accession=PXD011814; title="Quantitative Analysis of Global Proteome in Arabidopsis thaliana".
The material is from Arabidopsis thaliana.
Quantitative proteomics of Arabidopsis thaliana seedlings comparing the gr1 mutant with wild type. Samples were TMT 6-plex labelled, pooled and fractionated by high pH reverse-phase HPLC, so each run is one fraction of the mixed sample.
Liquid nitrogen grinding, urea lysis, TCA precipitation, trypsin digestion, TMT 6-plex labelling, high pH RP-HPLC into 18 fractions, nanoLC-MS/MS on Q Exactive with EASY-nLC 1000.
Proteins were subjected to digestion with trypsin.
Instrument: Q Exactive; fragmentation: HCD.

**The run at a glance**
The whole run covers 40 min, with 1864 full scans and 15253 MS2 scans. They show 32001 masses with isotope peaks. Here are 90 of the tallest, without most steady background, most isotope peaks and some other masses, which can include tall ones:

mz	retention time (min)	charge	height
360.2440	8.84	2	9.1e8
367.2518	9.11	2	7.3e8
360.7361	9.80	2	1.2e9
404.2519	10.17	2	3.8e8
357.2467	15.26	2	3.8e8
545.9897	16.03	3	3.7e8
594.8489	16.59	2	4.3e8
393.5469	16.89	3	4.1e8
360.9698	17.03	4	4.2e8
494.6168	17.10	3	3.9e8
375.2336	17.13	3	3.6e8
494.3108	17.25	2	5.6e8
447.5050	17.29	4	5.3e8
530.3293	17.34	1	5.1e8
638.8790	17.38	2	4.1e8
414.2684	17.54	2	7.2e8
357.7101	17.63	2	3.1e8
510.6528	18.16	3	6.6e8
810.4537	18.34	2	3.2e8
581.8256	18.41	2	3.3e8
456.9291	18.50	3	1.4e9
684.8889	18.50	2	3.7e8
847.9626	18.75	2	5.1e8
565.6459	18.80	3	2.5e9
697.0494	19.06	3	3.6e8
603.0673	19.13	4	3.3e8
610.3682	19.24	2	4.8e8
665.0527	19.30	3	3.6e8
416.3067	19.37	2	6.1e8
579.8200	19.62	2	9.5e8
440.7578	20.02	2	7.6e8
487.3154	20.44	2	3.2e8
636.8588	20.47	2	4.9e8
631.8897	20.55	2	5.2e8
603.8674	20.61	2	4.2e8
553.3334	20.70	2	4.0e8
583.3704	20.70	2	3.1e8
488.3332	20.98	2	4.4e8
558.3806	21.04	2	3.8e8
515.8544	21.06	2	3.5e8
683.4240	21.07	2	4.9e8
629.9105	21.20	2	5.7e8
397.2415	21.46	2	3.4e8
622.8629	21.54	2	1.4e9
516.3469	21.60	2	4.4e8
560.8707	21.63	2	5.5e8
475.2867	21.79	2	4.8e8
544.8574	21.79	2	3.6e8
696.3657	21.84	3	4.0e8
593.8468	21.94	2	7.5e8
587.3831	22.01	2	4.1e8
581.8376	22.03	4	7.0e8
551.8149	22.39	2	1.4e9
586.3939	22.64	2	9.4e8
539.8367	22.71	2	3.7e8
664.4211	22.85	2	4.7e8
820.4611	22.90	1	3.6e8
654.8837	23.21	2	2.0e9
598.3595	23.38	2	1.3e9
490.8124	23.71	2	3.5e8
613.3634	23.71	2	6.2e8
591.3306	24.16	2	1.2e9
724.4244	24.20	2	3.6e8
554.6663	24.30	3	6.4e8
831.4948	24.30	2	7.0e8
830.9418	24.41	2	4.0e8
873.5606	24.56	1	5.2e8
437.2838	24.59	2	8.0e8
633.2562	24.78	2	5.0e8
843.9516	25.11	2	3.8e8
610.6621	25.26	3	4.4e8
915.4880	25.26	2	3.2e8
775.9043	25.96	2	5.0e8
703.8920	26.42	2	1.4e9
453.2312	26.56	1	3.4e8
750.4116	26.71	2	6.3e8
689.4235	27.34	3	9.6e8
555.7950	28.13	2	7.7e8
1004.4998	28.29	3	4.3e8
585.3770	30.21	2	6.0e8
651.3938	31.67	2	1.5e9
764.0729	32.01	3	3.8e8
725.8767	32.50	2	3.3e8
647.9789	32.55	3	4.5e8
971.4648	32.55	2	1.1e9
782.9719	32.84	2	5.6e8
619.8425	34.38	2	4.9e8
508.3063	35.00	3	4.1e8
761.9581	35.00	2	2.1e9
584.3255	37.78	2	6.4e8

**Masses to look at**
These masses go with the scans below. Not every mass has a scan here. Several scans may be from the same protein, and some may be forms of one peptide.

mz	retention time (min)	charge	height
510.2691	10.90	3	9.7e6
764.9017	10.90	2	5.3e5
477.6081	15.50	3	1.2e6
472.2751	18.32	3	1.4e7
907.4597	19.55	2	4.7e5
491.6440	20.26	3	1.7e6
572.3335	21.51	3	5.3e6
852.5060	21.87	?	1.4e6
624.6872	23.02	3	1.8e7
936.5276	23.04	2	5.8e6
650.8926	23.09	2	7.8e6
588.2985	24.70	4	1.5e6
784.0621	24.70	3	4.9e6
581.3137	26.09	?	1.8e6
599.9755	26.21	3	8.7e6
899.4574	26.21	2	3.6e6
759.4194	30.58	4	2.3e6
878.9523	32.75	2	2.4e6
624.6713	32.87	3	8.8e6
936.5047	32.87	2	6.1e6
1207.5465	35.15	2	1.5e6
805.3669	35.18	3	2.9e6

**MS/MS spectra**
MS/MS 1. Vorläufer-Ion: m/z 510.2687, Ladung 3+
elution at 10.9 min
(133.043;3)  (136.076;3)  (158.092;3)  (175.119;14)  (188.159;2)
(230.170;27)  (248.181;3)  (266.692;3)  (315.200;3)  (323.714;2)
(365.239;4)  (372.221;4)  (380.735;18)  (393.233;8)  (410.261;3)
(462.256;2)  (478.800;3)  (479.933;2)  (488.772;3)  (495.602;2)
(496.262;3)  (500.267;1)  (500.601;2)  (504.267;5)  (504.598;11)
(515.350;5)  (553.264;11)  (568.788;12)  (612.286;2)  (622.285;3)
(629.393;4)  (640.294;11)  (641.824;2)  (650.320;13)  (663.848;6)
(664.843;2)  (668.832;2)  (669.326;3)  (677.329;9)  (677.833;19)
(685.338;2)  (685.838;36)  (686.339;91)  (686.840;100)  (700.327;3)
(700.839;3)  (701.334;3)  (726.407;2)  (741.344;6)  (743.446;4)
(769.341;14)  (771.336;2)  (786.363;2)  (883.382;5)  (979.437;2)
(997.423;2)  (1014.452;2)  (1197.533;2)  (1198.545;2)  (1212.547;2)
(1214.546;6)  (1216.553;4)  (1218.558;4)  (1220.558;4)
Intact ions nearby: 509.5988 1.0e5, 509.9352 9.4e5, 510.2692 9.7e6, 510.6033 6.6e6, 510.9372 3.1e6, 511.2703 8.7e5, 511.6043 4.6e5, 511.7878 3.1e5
Candidate sequences:
  (tmt)-YC(cam)SENNK(tmt)R, 99%
From: UDP-D-apiose/UDP-D-xylose synthase 2 (AXS2, Q9SGE0) (or a close relative)
Fragment ions: y(1) 175.119; y(2)++ 266.692; y(3)++ 323.714; y(4)++ 380.735; y(6)++ 488.772; y(7)++ 568.788; b(1) 393.233; b(2) 553.264; b(3) 640.294; b(4) 769.341; b(5) 883.382; b(6) 997.423; y(1)-NH3 158.092; y(2)-NH3 515.350; y(3)-NH3 629.393; y(3)-NH3++ 315.200; y(4)-NH3++ 372.221; b(3)-H2O 622.285; b(7)-NH3++ 669.326; a(1) 365.239; a(4) 741.344; precursor-H2O+++ 504.267; precursor-NH3+++ 504.598; immonium C(cam) 133.043; immonium Y 136.076; tag ion 230.170

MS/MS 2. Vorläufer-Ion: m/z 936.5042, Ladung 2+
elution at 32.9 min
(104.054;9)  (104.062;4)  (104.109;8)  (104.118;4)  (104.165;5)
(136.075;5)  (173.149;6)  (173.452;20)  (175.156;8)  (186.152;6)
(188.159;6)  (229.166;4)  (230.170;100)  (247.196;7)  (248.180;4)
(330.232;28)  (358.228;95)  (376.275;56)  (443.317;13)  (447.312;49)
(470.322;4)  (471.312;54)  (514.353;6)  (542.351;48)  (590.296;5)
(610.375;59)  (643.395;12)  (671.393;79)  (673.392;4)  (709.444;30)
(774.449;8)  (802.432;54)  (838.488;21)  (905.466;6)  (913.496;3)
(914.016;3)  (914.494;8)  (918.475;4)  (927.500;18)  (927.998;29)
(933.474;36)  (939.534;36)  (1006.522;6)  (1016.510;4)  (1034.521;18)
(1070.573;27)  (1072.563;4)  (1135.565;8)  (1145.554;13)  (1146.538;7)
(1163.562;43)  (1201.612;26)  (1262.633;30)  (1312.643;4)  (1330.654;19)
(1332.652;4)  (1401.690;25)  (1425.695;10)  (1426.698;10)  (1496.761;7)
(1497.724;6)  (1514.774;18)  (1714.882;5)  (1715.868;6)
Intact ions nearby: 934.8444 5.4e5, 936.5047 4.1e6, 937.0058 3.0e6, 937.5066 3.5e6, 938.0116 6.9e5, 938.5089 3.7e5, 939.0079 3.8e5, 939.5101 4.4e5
Candidate sequences:
  (tmt)-QLAEMMTEVYAK(tmt), 99%
From: UDP-D-apiose/UDP-D-xylose synthase 2 (AXS2, Q9SGE0) (or a close relative)
Fragment ions: y(1) 376.275; y(2) 447.312; y(3) 610.375; y(4) 709.444; y(5) 838.488; y(6) 939.534; y(7) 1070.573; y(8) 1201.612; y(9) 1330.654; y(10) 1401.690; y(11) 1514.774; b(1) 358.228; b(2) 471.312; b(3) 542.351; b(4) 671.393; b(5) 802.432; b(6) 933.474; b(7) 1034.521; b(8) 1163.562; b(9) 1262.633; b(10) 1425.695; y(9)-H2O 1312.643; b(7)-H2O 1016.510; b(8)-H2O 1145.554; b(8)-NH3 1146.538; a(1) 330.232; a(2) 443.317; a(3) 514.353; a(4) 643.395; a(7) 1006.522; a(8) 1135.565; precursor-H2O++ 927.500; precursor-NH3++ 927.998; immonium M 104.054; immonium Y 136.075; tag ion 230.170; b(10) isotope 1426.698

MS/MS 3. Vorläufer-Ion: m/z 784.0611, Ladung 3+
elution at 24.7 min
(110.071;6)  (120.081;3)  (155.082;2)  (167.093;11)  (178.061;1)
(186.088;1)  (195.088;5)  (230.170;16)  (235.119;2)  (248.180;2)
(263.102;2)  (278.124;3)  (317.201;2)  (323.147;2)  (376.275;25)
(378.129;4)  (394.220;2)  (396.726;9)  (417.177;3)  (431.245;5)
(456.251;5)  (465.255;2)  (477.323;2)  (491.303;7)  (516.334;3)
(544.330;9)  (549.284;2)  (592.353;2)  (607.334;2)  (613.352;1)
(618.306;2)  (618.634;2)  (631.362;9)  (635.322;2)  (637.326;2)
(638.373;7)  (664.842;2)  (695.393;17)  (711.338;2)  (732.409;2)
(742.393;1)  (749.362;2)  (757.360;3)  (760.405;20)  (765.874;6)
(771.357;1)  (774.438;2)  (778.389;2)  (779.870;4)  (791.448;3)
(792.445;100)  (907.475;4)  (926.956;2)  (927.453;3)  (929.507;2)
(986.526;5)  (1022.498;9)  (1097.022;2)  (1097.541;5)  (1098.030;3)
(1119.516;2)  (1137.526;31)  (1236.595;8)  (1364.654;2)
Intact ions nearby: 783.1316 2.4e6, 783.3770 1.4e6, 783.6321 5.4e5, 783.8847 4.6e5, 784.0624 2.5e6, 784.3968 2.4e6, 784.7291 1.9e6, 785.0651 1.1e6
Candidate sequences:
  (tmt)-SNLSEFDDVQGHPGFDK(tmt), 99%
From: 2-oxoglutarate dehydrogenase, mitochondrial (At3g55410, F4IWV2)
Fragment ions: y(1) 376.275; y(2) 491.303; y(3) 638.373; y(4) 695.393; y(5) 792.445; y(5)++ 396.726; y(6) 929.507; y(6)++ 465.255; y(7) 986.526; y(9)++ 607.334; y(10)++ 664.842; b(1) 317.201; b(2) 431.245; b(3) 544.330; b(4) 631.362; b(5) 760.405; b(6) 907.475; b(7) 1022.498; b(8) 1137.526; b(9) 1236.595; b(10) 1364.654; b(12)++ 779.870; y(5)-H2O 774.438; y(6)-H2O++ 456.251; y(8)-NH3++ 549.284; b(4)-H2O 613.352; b(5)-H2O 742.393; b(8)-H2O 1119.516; b(12)-NH3++ 771.357; a(3) 516.334; a(5) 732.409; precursor-NH3+++ 778.389; int PG 155.082; int GH-CO 167.093; int QG 186.088; int GH 195.088; int HP 235.119; int FD 263.102; int QGH 323.147; int FDD 378.129; int PGFD 417.177; immonium H 110.071; immonium F 120.081; tag ion 230.170

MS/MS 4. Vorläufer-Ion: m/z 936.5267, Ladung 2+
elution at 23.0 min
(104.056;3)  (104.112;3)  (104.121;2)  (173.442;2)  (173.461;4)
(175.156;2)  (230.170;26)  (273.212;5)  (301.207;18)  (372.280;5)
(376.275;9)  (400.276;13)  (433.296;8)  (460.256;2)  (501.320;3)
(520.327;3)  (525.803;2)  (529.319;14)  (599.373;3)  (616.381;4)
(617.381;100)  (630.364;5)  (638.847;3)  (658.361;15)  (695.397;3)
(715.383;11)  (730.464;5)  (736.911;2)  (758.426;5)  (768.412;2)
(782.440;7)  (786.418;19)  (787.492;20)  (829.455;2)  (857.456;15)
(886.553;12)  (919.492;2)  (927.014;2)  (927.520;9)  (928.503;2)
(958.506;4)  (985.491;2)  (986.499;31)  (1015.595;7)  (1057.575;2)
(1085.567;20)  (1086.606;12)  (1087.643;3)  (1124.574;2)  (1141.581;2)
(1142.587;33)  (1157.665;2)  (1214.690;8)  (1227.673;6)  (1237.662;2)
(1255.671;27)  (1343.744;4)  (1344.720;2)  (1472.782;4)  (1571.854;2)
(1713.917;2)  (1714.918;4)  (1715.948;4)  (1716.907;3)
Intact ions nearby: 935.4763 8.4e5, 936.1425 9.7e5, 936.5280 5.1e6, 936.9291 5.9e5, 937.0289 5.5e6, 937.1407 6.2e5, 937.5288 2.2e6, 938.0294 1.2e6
Candidate sequences:
  (tmt)-AVEEGAAEVGIPSGK(tmt), 99%
From: Starch synthase 1, chloroplastic/amyloplastic (SS1, Q9FNF2)
Fragment ions: y(1) 376.275; y(2) 433.296; y(3) 520.327; y(4) 617.381; y(5) 730.464; y(6) 787.492; y(7) 886.553; y(8) 1015.595; y(10) 1157.665; y(11) 1214.690; y(12) 1343.744; y(13) 1472.782; y(14) 1571.854; b(1) 301.207; b(2) 400.276; b(3) 529.319; b(4) 658.361; b(5) 715.383; b(6) 786.418; b(7) 857.456; b(8) 986.499; b(9) 1085.567; b(10) 1142.587; b(11) 1255.671; y(4)-H2O 599.373; b(6)-H2O 768.412; b(10)-H2O 1124.574; b(11)-H2O 1237.662; a(1) 273.212; a(2) 372.280; a(3) 501.320; a(4) 630.364; a(6) 758.426; a(7) 829.455; a(8) 958.506; a(9) 1057.575; a(11) 1227.673; precursor-H2O++ 927.520; tag ion 230.170

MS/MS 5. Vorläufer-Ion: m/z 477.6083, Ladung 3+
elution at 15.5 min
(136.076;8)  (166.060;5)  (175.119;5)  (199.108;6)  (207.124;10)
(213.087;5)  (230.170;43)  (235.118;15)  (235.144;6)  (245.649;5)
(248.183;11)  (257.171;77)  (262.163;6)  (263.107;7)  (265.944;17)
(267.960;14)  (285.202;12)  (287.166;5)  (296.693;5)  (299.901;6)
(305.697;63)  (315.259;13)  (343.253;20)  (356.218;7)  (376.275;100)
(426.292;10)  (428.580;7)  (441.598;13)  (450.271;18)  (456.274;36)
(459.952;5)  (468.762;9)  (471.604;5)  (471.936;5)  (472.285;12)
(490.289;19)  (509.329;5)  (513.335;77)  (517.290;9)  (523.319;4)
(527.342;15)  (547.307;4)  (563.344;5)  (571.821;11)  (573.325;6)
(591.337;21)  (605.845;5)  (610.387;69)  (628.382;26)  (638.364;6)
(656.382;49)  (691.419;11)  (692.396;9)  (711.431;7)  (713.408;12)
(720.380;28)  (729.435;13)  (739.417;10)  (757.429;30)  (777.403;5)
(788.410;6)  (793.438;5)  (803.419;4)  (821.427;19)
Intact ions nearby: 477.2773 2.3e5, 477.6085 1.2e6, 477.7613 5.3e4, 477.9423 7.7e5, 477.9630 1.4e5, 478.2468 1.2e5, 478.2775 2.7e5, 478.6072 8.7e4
Candidate sequences:
  (tmt)-LM(ox)TETPHK(tmt), 99%
From: UDP-D-apiose/UDP-D-xylose synthase 2 (AXS2, Q9SGE0)
Fragment ions: y(1) 376.275; y(2) 513.335; y(2)++ 257.171; y(3) 610.387; y(3)++ 305.697; y(4) 711.431; y(4)++ 356.218; b(1) 343.253; b(2) 490.289; b(3) 591.337; b(4) 720.380; b(5) 821.427; b(2)-CH4SO 426.292; b(3)-CH4SO 527.342; b(3)-H2O 573.325; b(4)-CH4SO 656.382; b(5)-CH4SO 757.429; b(5)-H2O 803.419; a(1) 315.259; a(3) 563.344; a(5) 793.438; precursor-CH4SO+++ 456.274; precursor-H2O+++ 471.604; precursor-NH3+++ 471.936; int TP 199.108; int PH-CO 207.124; int PH 235.118; tag ion 230.170

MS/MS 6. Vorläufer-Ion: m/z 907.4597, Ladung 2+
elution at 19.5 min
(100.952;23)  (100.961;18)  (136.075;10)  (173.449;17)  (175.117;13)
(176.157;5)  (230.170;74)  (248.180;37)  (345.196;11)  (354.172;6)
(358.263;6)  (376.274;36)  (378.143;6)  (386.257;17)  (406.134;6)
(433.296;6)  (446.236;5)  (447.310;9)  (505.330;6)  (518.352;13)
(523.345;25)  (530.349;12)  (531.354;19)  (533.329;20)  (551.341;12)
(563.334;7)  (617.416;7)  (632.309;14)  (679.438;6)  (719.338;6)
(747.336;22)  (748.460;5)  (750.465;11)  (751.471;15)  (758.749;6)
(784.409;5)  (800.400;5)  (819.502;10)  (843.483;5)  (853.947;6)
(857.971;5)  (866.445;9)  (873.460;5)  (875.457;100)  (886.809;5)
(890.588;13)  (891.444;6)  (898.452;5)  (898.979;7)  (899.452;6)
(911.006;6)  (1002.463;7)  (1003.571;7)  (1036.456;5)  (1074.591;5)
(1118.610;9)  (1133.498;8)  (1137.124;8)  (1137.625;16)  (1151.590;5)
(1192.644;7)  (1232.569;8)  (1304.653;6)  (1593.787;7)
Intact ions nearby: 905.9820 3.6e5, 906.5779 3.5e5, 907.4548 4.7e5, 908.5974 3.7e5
Candidate sequences:
  (tmt)-DTADDM(ox)TAMVAAK(tmt), 98%
From: Arginase 2, chloroplastic/mitochondrial (ARGAH2, Q9ZPF5)
Fragment ions: y(1) 376.274; y(2) 447.310; y(3) 518.352; y(4) 617.416; y(5) 748.460; y(6) 819.502; b(1) 345.196; b(2) 446.236; b(4) 632.309; b(5) 747.336; y(1)-H2O 358.263; y(9)-CH4SO 1118.610; b(8)-CH4SO 1002.463; b(9)-CH4SO 1133.498; b(10)-CH4SO 1232.569; a(5) 719.338; precursor-CH4SO++ 875.457; precursor-H2O++ 898.452; tag ion 230.170

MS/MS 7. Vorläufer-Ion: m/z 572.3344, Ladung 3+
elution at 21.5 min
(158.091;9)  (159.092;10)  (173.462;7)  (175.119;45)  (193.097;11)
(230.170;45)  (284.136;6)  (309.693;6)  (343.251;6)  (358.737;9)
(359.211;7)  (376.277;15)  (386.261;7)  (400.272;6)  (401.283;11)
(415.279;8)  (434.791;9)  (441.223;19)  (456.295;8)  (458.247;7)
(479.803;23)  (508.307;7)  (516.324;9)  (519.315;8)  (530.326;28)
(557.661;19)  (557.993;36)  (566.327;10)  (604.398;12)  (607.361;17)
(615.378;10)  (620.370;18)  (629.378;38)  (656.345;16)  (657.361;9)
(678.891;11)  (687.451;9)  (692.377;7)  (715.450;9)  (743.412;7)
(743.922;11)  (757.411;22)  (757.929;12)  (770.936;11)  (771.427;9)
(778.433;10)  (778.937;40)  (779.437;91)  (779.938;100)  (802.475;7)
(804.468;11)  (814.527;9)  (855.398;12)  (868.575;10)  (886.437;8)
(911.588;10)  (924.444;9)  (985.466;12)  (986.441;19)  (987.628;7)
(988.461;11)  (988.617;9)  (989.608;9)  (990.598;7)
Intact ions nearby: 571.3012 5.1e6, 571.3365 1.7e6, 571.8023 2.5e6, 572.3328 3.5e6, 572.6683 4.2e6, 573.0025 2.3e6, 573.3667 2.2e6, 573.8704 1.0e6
Candidate sequences:
  (tmt)-EK(tmt)IETPTPWR, 99%
From: 2-oxoglutarate dehydrogenase, mitochondrial (At3g55410, F4IWV2)
Fragment ions: y(1) 175.119; y(3) 458.247; y(5) 656.345; y(6) 757.411; y(7) 886.437; y(9)++ 678.891; b(1) 359.211; b(2)++ 358.737; b(3)++ 415.279; b(4)++ 479.803; b(5)++ 530.326; b(7)++ 629.378; b(9)++ 770.936; y(1)-NH3 158.091; y(3)-NH3 441.223; b(7)-H2O++ 620.370; precursor-H2O+++ 566.327; immonium W 159.092; tag ion 230.170

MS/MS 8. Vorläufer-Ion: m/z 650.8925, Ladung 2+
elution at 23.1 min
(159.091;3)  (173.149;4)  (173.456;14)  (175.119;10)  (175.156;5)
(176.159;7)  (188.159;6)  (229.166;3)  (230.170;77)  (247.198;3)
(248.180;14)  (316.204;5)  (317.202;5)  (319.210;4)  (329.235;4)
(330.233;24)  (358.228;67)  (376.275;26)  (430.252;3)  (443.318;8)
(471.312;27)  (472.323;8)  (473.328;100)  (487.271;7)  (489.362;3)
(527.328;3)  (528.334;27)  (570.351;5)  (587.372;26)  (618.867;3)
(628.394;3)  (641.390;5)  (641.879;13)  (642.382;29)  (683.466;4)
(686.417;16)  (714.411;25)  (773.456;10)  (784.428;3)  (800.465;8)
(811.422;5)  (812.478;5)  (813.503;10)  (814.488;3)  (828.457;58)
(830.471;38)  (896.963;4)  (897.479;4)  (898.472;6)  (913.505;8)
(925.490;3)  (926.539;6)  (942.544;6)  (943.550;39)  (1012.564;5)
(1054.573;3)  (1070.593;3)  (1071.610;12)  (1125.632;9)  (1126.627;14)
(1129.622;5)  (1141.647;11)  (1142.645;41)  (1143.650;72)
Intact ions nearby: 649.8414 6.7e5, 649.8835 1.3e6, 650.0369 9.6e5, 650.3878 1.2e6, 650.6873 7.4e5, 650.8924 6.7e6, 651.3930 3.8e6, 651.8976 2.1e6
Candidate sequences:
  (tmt)-QLGWNPK(tmt), 99%
From: UDP-D-apiose/UDP-D-xylose synthase 2 (AXS2, Q9SGE0) (or a close relative)
Fragment ions: y(1) 376.275; y(2) 473.328; y(3) 587.372; y(4) 773.456; y(5) 830.471; y(6) 943.550; b(1) 358.228; b(2) 471.312; b(3) 528.334; b(4) 714.411; b(5) 828.457; b(5)-NH3 811.422; a(1) 330.233; a(2) 443.318; a(4) 686.417; a(5) 800.465; precursor-NH3++ 642.382; immonium W 159.091; tag ion 230.170

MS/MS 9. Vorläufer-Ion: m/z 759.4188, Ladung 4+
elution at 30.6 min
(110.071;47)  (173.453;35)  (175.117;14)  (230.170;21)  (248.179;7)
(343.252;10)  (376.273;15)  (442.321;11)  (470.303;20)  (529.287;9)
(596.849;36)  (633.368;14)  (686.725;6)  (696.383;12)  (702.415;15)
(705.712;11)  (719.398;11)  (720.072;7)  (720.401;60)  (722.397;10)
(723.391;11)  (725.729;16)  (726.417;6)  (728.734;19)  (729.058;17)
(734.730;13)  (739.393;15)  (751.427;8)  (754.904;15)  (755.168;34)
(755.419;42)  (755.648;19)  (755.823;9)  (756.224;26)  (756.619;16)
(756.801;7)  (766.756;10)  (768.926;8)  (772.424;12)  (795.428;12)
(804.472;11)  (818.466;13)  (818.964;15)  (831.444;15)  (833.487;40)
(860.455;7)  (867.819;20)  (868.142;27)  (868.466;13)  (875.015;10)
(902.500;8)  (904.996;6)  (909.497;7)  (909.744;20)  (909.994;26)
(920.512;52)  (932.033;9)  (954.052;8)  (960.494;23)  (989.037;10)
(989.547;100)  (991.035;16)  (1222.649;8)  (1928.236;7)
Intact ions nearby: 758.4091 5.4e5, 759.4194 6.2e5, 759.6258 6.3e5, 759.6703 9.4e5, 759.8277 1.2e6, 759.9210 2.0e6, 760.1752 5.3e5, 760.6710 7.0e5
Candidate sequences:
  (tmt)-LVMEEEPLRPLVIGGDHSISYPVVR, 65%
  (tmt)-LVMEEEPLRPLVLGGDHSISYPVVR, 35%
The I/L forms fit the peaks equally well.
From: Arginase 2, chloroplastic/mitochondrial (ARGAH2, Q9ZPF5) (or a close relative)
Fragment ions (first sequence): y(1) 175.117; y(4) 470.303; y(5) 633.368; y(6) 720.401; y(7) 833.487; y(8) 920.512; y(9)++ 529.287; b(1) 343.252; b(2) 442.321; b(4) 702.415; b(5) 831.444; b(6) 960.494; b(11)++ 768.926; b(12)++ 818.466; b(13)++ 875.015; b(15)++ 932.033; b(16)++ 989.547; b(17)+++ 705.712; b(18)+++ 734.730; b(19)+++ 772.424; y(8)-H2O 902.500; y(22)-H2O++ 1222.649; precursor-H2O++++ 754.904; precursor-NH3++++ 755.168; immonium H 110.071; tag ion 230.170; precursor-NH3++++ isotope 755.419; b(12)++ isotope 818.964

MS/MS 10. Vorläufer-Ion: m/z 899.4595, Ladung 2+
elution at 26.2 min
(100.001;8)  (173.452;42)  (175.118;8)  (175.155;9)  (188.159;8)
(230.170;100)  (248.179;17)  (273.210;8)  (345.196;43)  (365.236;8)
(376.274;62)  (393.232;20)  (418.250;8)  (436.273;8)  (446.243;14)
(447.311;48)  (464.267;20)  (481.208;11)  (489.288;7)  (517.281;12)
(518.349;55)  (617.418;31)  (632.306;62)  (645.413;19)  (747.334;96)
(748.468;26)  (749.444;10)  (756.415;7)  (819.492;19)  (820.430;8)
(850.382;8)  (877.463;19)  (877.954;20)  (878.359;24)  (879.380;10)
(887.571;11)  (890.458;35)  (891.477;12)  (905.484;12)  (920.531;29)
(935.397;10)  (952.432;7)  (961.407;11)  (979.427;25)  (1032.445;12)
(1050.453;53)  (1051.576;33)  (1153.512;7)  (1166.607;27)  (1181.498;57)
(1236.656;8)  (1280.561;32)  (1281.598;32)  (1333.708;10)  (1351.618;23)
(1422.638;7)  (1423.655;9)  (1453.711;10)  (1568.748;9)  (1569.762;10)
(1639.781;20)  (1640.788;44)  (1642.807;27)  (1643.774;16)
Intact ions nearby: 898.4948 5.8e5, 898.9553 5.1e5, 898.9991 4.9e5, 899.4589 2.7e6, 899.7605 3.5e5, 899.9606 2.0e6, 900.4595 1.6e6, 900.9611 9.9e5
Against scan 6, the neutral mass is about 16.00 Da lighter. Shared peaks include that scan's b(4), b(5), y(1), y(2), y(3), y(4), y(5) and y(6).
Candidate sequences:
  (tmt)-DTADDMTAMVAAK(tmt), 99%
From: Arginase 2, chloroplastic/mitochondrial (ARGAH2, Q9ZPF5)
Fragment ions: y(1) 376.274; y(2) 447.311; y(3) 518.349; y(4) 617.418; y(5) 748.468; y(6) 819.492; y(7) 920.531; y(8) 1051.576; y(9) 1166.607; y(12) 1453.711; b(1) 345.196; b(2) 446.243; b(3) 517.281; b(4) 632.306; b(5) 747.334; b(6) 878.359; b(7) 979.427; b(8) 1050.453; b(9) 1181.498; b(10) 1280.561; b(11) 1351.618; b(12) 1422.638; b(7)-H2O 961.407; b(8)-H2O 1032.445; a(2) 418.250; a(3) 489.288; a(6) 850.382; precursor-H2O++ 890.458; tag ion 230.170

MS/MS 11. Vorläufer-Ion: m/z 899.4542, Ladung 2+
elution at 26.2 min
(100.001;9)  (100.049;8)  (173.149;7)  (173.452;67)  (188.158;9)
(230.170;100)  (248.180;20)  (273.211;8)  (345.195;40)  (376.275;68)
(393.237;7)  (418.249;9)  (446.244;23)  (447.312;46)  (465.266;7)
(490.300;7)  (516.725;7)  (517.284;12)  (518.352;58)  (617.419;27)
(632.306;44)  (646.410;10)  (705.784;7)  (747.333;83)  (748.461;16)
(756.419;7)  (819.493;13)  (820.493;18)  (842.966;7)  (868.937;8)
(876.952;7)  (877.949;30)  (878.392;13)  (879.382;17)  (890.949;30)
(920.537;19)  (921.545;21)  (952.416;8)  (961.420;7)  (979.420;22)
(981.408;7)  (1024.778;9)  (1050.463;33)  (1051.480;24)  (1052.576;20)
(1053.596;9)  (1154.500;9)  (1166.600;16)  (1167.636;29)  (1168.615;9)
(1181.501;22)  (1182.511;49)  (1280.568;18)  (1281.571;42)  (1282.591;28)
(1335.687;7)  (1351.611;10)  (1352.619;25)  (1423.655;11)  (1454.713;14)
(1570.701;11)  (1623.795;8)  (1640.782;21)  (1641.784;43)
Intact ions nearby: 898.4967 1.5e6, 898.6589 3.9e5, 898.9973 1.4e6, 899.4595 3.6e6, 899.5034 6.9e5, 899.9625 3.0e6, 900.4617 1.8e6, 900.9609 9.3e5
The same precursor as scan 10 and at about the same time. Shared peaks include scan 10's y(1), y(2), y(3), y(4), y(5), y(6), y(7) and y(9).
Candidate sequences:
  (tmt)-DTADDMTAMVAAK(tmt), 90%
From: Arginase 2, chloroplastic/mitochondrial (ARGAH2, Q9ZPF5)
Fragment ions: y(1) 376.275; y(2) 447.312; y(3) 518.352; y(4) 617.419; y(5) 748.461; y(6) 819.493; y(7) 920.537; y(9) 1166.600; b(1) 345.195; b(2) 446.244; b(3) 517.284; b(4) 632.306; b(5) 747.333; b(6) 878.392; b(7) 979.420; b(8) 1050.463; b(9) 1181.501; b(10) 1280.568; b(11) 1351.611; b(7)-H2O 961.420; a(2) 418.249; precursor-NH3++ 890.949; tag ion 230.170; y(7) isotope 921.545

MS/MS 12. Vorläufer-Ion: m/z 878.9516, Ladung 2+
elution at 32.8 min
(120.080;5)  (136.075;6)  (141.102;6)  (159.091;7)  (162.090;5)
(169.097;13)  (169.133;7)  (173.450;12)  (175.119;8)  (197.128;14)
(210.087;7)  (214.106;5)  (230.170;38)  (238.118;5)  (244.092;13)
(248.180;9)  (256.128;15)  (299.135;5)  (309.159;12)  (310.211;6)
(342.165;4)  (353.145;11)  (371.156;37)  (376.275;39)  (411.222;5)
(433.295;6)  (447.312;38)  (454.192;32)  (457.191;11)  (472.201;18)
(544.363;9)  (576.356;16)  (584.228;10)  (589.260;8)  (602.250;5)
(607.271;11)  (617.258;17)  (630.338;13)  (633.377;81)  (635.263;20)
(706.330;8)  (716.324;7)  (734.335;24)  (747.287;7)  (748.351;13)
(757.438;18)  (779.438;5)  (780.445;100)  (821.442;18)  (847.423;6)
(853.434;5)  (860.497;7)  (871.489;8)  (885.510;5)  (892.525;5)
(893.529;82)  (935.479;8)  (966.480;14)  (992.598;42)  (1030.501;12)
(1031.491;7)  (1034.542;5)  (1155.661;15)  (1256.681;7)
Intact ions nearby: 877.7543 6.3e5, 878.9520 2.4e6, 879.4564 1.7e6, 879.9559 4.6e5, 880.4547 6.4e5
Candidate sequences: unidentified

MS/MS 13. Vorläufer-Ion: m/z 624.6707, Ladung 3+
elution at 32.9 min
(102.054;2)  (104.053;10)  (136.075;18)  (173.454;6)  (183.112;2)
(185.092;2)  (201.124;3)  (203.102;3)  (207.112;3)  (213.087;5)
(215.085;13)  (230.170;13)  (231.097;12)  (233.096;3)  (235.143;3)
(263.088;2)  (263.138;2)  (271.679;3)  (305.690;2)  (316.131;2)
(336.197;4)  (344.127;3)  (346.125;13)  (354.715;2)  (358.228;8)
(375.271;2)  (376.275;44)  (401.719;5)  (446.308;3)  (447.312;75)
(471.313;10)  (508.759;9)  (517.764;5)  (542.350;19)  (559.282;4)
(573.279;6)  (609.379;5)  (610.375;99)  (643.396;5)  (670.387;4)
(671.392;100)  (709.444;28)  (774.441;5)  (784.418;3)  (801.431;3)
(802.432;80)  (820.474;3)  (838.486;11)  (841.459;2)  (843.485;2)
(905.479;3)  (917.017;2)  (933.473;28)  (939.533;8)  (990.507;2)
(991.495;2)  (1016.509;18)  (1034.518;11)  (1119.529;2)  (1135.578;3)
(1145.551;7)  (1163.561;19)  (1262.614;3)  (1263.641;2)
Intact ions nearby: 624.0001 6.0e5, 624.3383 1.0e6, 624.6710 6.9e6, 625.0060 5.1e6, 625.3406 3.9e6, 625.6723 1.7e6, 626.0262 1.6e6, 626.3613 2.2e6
Same neutral mass as scan 2, at another charge and at about the same time. Shared peaks include scan 2's b(7), b(8), y(1), y(2), y(3), y(4), y(5) and y(6).
Candidate sequences:
  (tmt)-QLAEMMTEVYAK(tmt), 99%
From: UDP-D-apiose/UDP-D-xylose synthase 2 (AXS2, Q9SGE0) (or a close relative)
Fragment ions: y(1) 376.275; y(2) 447.312; y(3) 610.375; y(3)++ 305.690; y(4) 709.444; y(5) 838.486; y(6) 939.533; b(1) 358.228; b(2) 471.313; b(3) 542.350; b(4) 671.392; b(5) 802.432; b(6) 933.473; b(7) 1034.518; b(8) 1163.561; y(5)-H2O 820.474; b(5)-H2O 784.418; b(7)-H2O 1016.509; b(8)-H2O 1145.551; a(4) 643.396; a(5) 774.441; a(6) 905.479; int TE-CO 203.102; int TE-H2O 213.087; int MT-H2O 215.085; int TE 231.097; int MT 233.096; int VY-CO 235.143; int MM 263.088; int VY 263.138; immonium E 102.054; immonium M 104.053; immonium Y 136.075; tag ion 230.170

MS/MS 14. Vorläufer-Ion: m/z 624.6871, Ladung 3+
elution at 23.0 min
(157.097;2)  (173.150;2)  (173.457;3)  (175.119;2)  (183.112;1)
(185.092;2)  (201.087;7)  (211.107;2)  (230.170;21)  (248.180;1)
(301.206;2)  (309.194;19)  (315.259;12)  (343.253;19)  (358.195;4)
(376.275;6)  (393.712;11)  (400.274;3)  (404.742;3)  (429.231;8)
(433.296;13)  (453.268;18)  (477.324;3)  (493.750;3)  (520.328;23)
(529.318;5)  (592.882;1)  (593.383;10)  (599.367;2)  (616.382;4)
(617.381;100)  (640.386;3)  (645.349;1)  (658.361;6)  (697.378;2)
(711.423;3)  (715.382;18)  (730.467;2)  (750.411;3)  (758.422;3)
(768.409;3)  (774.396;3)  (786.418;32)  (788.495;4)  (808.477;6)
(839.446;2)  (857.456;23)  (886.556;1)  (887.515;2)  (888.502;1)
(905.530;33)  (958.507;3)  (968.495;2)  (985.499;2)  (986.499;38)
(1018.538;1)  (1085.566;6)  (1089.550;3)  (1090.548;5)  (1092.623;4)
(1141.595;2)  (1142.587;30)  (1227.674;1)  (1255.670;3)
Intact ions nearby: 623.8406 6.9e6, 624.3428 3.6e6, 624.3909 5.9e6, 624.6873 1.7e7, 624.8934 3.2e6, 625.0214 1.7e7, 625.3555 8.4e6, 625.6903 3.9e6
The same neutral mass as scan 4, at another charge and at about the same time. The peaks in common include that scan's b(10), b(11), y(1), y(2), y(3), y(4), y(5) and y(7).
Candidate sequences:
  (tmt)-AVEEGAAEVGIPSGK(tmt), 99%
From: Starch synthase 1, chloroplastic/amyloplastic (SS1, Q9FNF2)
Fragment ions: y(1) 376.275; y(2) 433.296; y(3) 520.328; y(4) 617.381; y(4)++ 309.194; y(5) 730.467; y(7) 886.556; b(1) 301.206; b(2) 400.274; b(3) 529.318; b(4) 658.361; b(5) 715.382; b(6) 786.418; b(7) 857.456; b(8) 986.499; b(9) 1085.566; b(10) 1142.587; b(11) 1255.670; y(4)-H2O 599.367; b(6)-H2O 768.409; b(7)-H2O 839.446; b(8)-H2O 968.495; a(6) 758.422; a(8) 958.507; a(11) 1227.674; int VG 157.097; int PS 185.092; int AE 201.087; tag ion 230.170

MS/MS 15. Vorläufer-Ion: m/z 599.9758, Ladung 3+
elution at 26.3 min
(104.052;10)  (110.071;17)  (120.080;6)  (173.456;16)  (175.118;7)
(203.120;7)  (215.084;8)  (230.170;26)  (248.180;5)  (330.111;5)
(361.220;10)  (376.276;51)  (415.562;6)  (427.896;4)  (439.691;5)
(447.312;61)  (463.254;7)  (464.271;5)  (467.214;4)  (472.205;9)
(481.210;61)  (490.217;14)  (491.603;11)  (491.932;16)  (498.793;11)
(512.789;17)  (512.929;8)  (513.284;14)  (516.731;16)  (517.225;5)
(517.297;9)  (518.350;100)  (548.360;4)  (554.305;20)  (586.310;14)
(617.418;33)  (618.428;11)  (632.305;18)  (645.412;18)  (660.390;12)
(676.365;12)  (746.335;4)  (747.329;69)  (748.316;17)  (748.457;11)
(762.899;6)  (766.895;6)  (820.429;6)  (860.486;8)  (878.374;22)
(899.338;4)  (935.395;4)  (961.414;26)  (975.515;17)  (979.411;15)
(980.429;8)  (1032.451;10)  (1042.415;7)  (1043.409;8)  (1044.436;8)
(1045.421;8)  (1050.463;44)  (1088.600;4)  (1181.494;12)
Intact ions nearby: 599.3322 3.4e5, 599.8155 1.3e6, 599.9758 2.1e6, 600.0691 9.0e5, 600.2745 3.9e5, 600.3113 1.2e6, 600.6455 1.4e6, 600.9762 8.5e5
Same neutral mass as scan 10, at another charge and at about the same time. The peaks in common include that scan's b(7), b(8), b(9), y(1), y(2), y(3), y(4) and y(5).
Candidate sequences:
  (tmt)-DTADDMTAMVAAK(tmt), 99%
From: Arginase 2, chloroplastic/mitochondrial (ARGAH2, Q9ZPF5)
Fragment ions: y(1) 376.276; y(2) 447.312; y(3) 518.350; y(4) 617.418; y(5) 748.457; b(4) 632.305; b(5) 747.329; b(6) 878.374; b(7) 979.411; b(8) 1050.463; b(9) 1181.494; y(8)-H2O++ 517.297; b(7)-H2O 961.414; b(8)-H2O 1032.451; immonium M 104.052; tag ion 230.170

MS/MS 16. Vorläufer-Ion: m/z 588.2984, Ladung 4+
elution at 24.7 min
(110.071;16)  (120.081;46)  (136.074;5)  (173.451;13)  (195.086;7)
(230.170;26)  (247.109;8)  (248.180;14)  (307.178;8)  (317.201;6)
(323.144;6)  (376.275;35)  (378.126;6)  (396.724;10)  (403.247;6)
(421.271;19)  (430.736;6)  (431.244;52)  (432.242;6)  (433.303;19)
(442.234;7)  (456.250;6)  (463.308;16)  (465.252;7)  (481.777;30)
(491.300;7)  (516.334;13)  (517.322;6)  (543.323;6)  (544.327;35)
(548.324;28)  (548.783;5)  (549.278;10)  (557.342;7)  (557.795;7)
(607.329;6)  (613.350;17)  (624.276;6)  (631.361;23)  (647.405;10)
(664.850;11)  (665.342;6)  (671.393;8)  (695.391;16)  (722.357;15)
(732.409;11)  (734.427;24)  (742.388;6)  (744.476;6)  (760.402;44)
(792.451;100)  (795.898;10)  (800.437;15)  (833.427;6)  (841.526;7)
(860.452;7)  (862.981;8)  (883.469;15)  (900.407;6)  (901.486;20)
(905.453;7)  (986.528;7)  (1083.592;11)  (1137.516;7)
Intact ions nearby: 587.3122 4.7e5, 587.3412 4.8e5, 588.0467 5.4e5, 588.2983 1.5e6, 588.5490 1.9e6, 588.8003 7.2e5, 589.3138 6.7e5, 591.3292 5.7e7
The same neutral mass as scan 3, in a different charge state and at about the same time. Recurring here: that scan's y(2), y(4), y(5), y(5)++, y(6)++, y(7), y(9)++ and y(10)++.
Candidate sequences:
  (tmt)-SNLSEFDDVQGHPGFDK(tmt), 98%
From: 2-oxoglutarate dehydrogenase, mitochondrial (At3g55410, F4IWV2)
Fragment ions: y(1) 376.275; y(2) 491.300; y(4) 695.391; y(5) 792.451; y(5)++ 396.724; y(6)++ 465.252; y(7) 986.528; y(8)++ 557.795; y(9)++ 607.329; y(10)++ 664.850; y(11)++ 722.357; y(12)++ 795.898; b(1) 317.201; b(2) 431.244; b(3) 544.327; b(4) 631.361; b(5) 760.402; b(8) 1137.516; y(6)-H2O++ 456.250; y(8)-H2O++ 548.783; y(8)-NH3++ 549.278; b(4)-H2O 613.350; b(5)-H2O 742.388; a(2) 403.247; a(3) 516.334; a(5) 732.409; int GH 195.086; int QGH 323.144; int FDD 378.126; immonium H 110.071; immonium F 120.081; tag ion 230.170

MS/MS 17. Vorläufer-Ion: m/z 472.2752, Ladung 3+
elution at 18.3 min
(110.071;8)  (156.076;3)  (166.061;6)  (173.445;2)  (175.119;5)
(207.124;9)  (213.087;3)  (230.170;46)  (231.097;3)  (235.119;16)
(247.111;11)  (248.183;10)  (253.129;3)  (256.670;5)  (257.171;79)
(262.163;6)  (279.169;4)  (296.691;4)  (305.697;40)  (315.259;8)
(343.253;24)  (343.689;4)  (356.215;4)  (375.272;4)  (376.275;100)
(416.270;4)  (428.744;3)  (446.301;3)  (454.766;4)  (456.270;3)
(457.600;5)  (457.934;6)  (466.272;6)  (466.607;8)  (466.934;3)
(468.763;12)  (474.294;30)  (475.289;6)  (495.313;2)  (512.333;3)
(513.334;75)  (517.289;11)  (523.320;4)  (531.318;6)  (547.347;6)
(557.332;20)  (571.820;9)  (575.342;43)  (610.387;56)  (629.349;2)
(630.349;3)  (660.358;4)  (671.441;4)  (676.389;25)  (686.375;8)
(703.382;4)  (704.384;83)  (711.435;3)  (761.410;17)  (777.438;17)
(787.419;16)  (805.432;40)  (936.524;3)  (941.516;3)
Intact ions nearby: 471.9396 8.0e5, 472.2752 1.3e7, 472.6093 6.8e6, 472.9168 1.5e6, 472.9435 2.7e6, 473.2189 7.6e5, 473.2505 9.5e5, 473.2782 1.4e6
Relative to scan 5, the neutral mass is about 16.00 Da lighter. Shared peaks include scan 5's b(1), y(1), y(2), y(2)++, y(3), y(3)++ and y(4). Shifted by that mass: that scan's b(2) to 474.294, b(3) to 575.342, b(4) to 704.384, b(5) to 805.432.
Candidate sequences:
  (tmt)-LMTETPHK(tmt), 99%
From: UDP-D-apiose/UDP-D-xylose synthase 2 (AXS2, Q9SGE0)
Fragment ions: y(1) 376.275; y(2) 513.334; y(2)++ 257.171; y(3) 610.387; y(3)++ 305.697; y(4) 711.435; y(6) 941.516; b(1) 343.253; b(2) 474.294; b(3) 575.342; b(4) 704.384; b(5) 805.432; b(3)-H2O 557.332; b(4)-H2O 686.375; b(5)-H2O 787.419; a(1) 315.259; a(2) 446.301; a(3) 547.347; a(4) 676.389; a(5) 777.438; precursor-H2O+++ 466.272; int PH-CO 207.124; int TE-H2O 213.087; int TE 231.097; int PH 235.119; immonium H 110.071; tag ion 230.170; precursor-H2O+++ isotope 466.607

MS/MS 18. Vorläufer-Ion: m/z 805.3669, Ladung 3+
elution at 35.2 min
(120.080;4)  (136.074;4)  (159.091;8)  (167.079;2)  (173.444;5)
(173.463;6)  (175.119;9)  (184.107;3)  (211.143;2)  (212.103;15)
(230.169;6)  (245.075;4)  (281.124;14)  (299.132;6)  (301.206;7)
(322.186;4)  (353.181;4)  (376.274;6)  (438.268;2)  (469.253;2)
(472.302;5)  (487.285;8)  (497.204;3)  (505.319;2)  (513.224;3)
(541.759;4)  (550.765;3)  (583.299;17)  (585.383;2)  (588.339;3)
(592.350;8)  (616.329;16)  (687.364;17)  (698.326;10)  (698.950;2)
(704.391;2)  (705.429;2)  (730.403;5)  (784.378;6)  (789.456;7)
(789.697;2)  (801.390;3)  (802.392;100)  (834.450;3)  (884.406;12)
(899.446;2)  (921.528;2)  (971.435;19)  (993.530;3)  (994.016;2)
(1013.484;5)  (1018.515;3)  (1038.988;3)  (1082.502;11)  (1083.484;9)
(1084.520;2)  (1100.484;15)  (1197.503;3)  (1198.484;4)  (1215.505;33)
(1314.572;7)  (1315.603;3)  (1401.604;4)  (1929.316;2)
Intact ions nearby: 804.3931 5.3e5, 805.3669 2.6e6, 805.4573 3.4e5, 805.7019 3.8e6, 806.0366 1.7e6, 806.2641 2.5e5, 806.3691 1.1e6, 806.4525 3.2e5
Candidate sequences:
  (tmt)-AWEADPNSVDESWDNFFR, 99%
From: 2-oxoglutarate dehydrogenase, mitochondrial (At3g55410, F4IWV2)
Fragment ions: y(1) 175.119; y(2) 322.186; y(3) 469.253; y(4) 583.299; y(5) 698.326; y(6) 884.406; y(7) 971.435; y(8) 1100.484; y(9) 1215.505; y(10) 1314.572; y(11) 1401.604; b(1) 301.206; b(2) 487.285; b(3) 616.329; b(4) 687.364; b(5) 802.392; b(6) 899.446; b(7) 1013.484; y(9)-H2O 1197.503; y(9)-NH3 1198.484; b(5)-H2O 784.378; b(8)-H2O 1082.502; b(8)-NH3 1083.484; a(3) 588.339; int PN-CO 184.107; int PN 212.103; int DE 245.075; int PNS-H2O 281.124; int PNS 299.132; immonium F 120.080; immonium W 159.091; tag ion 230.169

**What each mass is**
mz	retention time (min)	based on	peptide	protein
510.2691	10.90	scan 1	(tmt)-YC(cam)SENNK(tmt)R	AXS2 (or a close relative)
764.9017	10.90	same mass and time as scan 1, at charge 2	(tmt)-YC(cam)SENNK(tmt)R	AXS2 (or a close relative)
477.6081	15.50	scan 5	(tmt)-LM(ox)TETPHK(tmt)	AXS2
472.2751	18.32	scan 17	(tmt)-LMTETPHK(tmt)	AXS2
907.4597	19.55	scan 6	(tmt)-DTADDM(ox)TAMVAAK(tmt)	ARGAH2
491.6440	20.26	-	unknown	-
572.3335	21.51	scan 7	(tmt)-EK(tmt)IETPTPWR	2-oxoglutarate dehydrogenase, mitochondrial (F4IWV2)
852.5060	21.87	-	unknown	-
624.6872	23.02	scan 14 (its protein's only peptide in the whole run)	(tmt)-AVEEGAAEVGIPSGK(tmt)	SS1 (rests on one peptide)
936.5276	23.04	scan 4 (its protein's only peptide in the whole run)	(tmt)-AVEEGAAEVGIPSGK(tmt)	SS1 (rests on one peptide)
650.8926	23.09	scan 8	(tmt)-QLGWNPK(tmt)	AXS2 (or a close relative)
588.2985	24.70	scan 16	(tmt)-SNLSEFDDVQGHPGFDK(tmt)	2-oxoglutarate dehydrogenase, mitochondrial (F4IWV2)
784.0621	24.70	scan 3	(tmt)-SNLSEFDDVQGHPGFDK(tmt)	2-oxoglutarate dehydrogenase, mitochondrial (F4IWV2)
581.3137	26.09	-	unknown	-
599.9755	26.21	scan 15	(tmt)-DTADDMTAMVAAK(tmt)	ARGAH2
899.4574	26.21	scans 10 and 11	(tmt)-DTADDMTAMVAAK(tmt)	ARGAH2
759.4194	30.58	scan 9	(tmt)-LVMEEEPLRPLVIGGDHSISYPVVR (I or L uncertain)	ARGAH2 (or a close relative)
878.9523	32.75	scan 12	unknown	-
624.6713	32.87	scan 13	(tmt)-QLAEMMTEVYAK(tmt)	AXS2 (or a close relative)
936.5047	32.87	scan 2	(tmt)-QLAEMMTEVYAK(tmt)	AXS2 (or a close relative)
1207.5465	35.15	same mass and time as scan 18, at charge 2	(tmt)-AWEADPNSVDESWDNFFR	2-oxoglutarate dehydrogenase, mitochondrial (F4IWV2)
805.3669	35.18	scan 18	(tmt)-AWEADPNSVDESWDNFFR	2-oxoglutarate dehydrogenase, mitochondrial (F4IWV2)

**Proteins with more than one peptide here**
- Scans 1, 2, 5, 8, 13 and 17: 4 peptides of UDP-D-apiose/UDP-D-xylose synthase 2 (AXS2, Q9SGE0). These scans cover residues 37-44, 126-133, 300-311 and 351-357 of its 389 residues. 3 of the peptides could also come from a close relative.
- Scans 3, 7, 16 and 18: 3 peptides of 2-oxoglutarate dehydrogenase, mitochondrial (At3g55410, F4IWV2). These scans cover residues 81-98, 221-230 and 853-869 of its 1017 residues.
- Scans 6, 9, 10, 11 and 15: 2 peptides of Arginase 2, chloroplastic/mitochondrial (ARGAH2, Q9ZPF5). These scans cover residues 147-171 and 321-333 of its 344 residues. 1 of the peptides could also come from a close relative.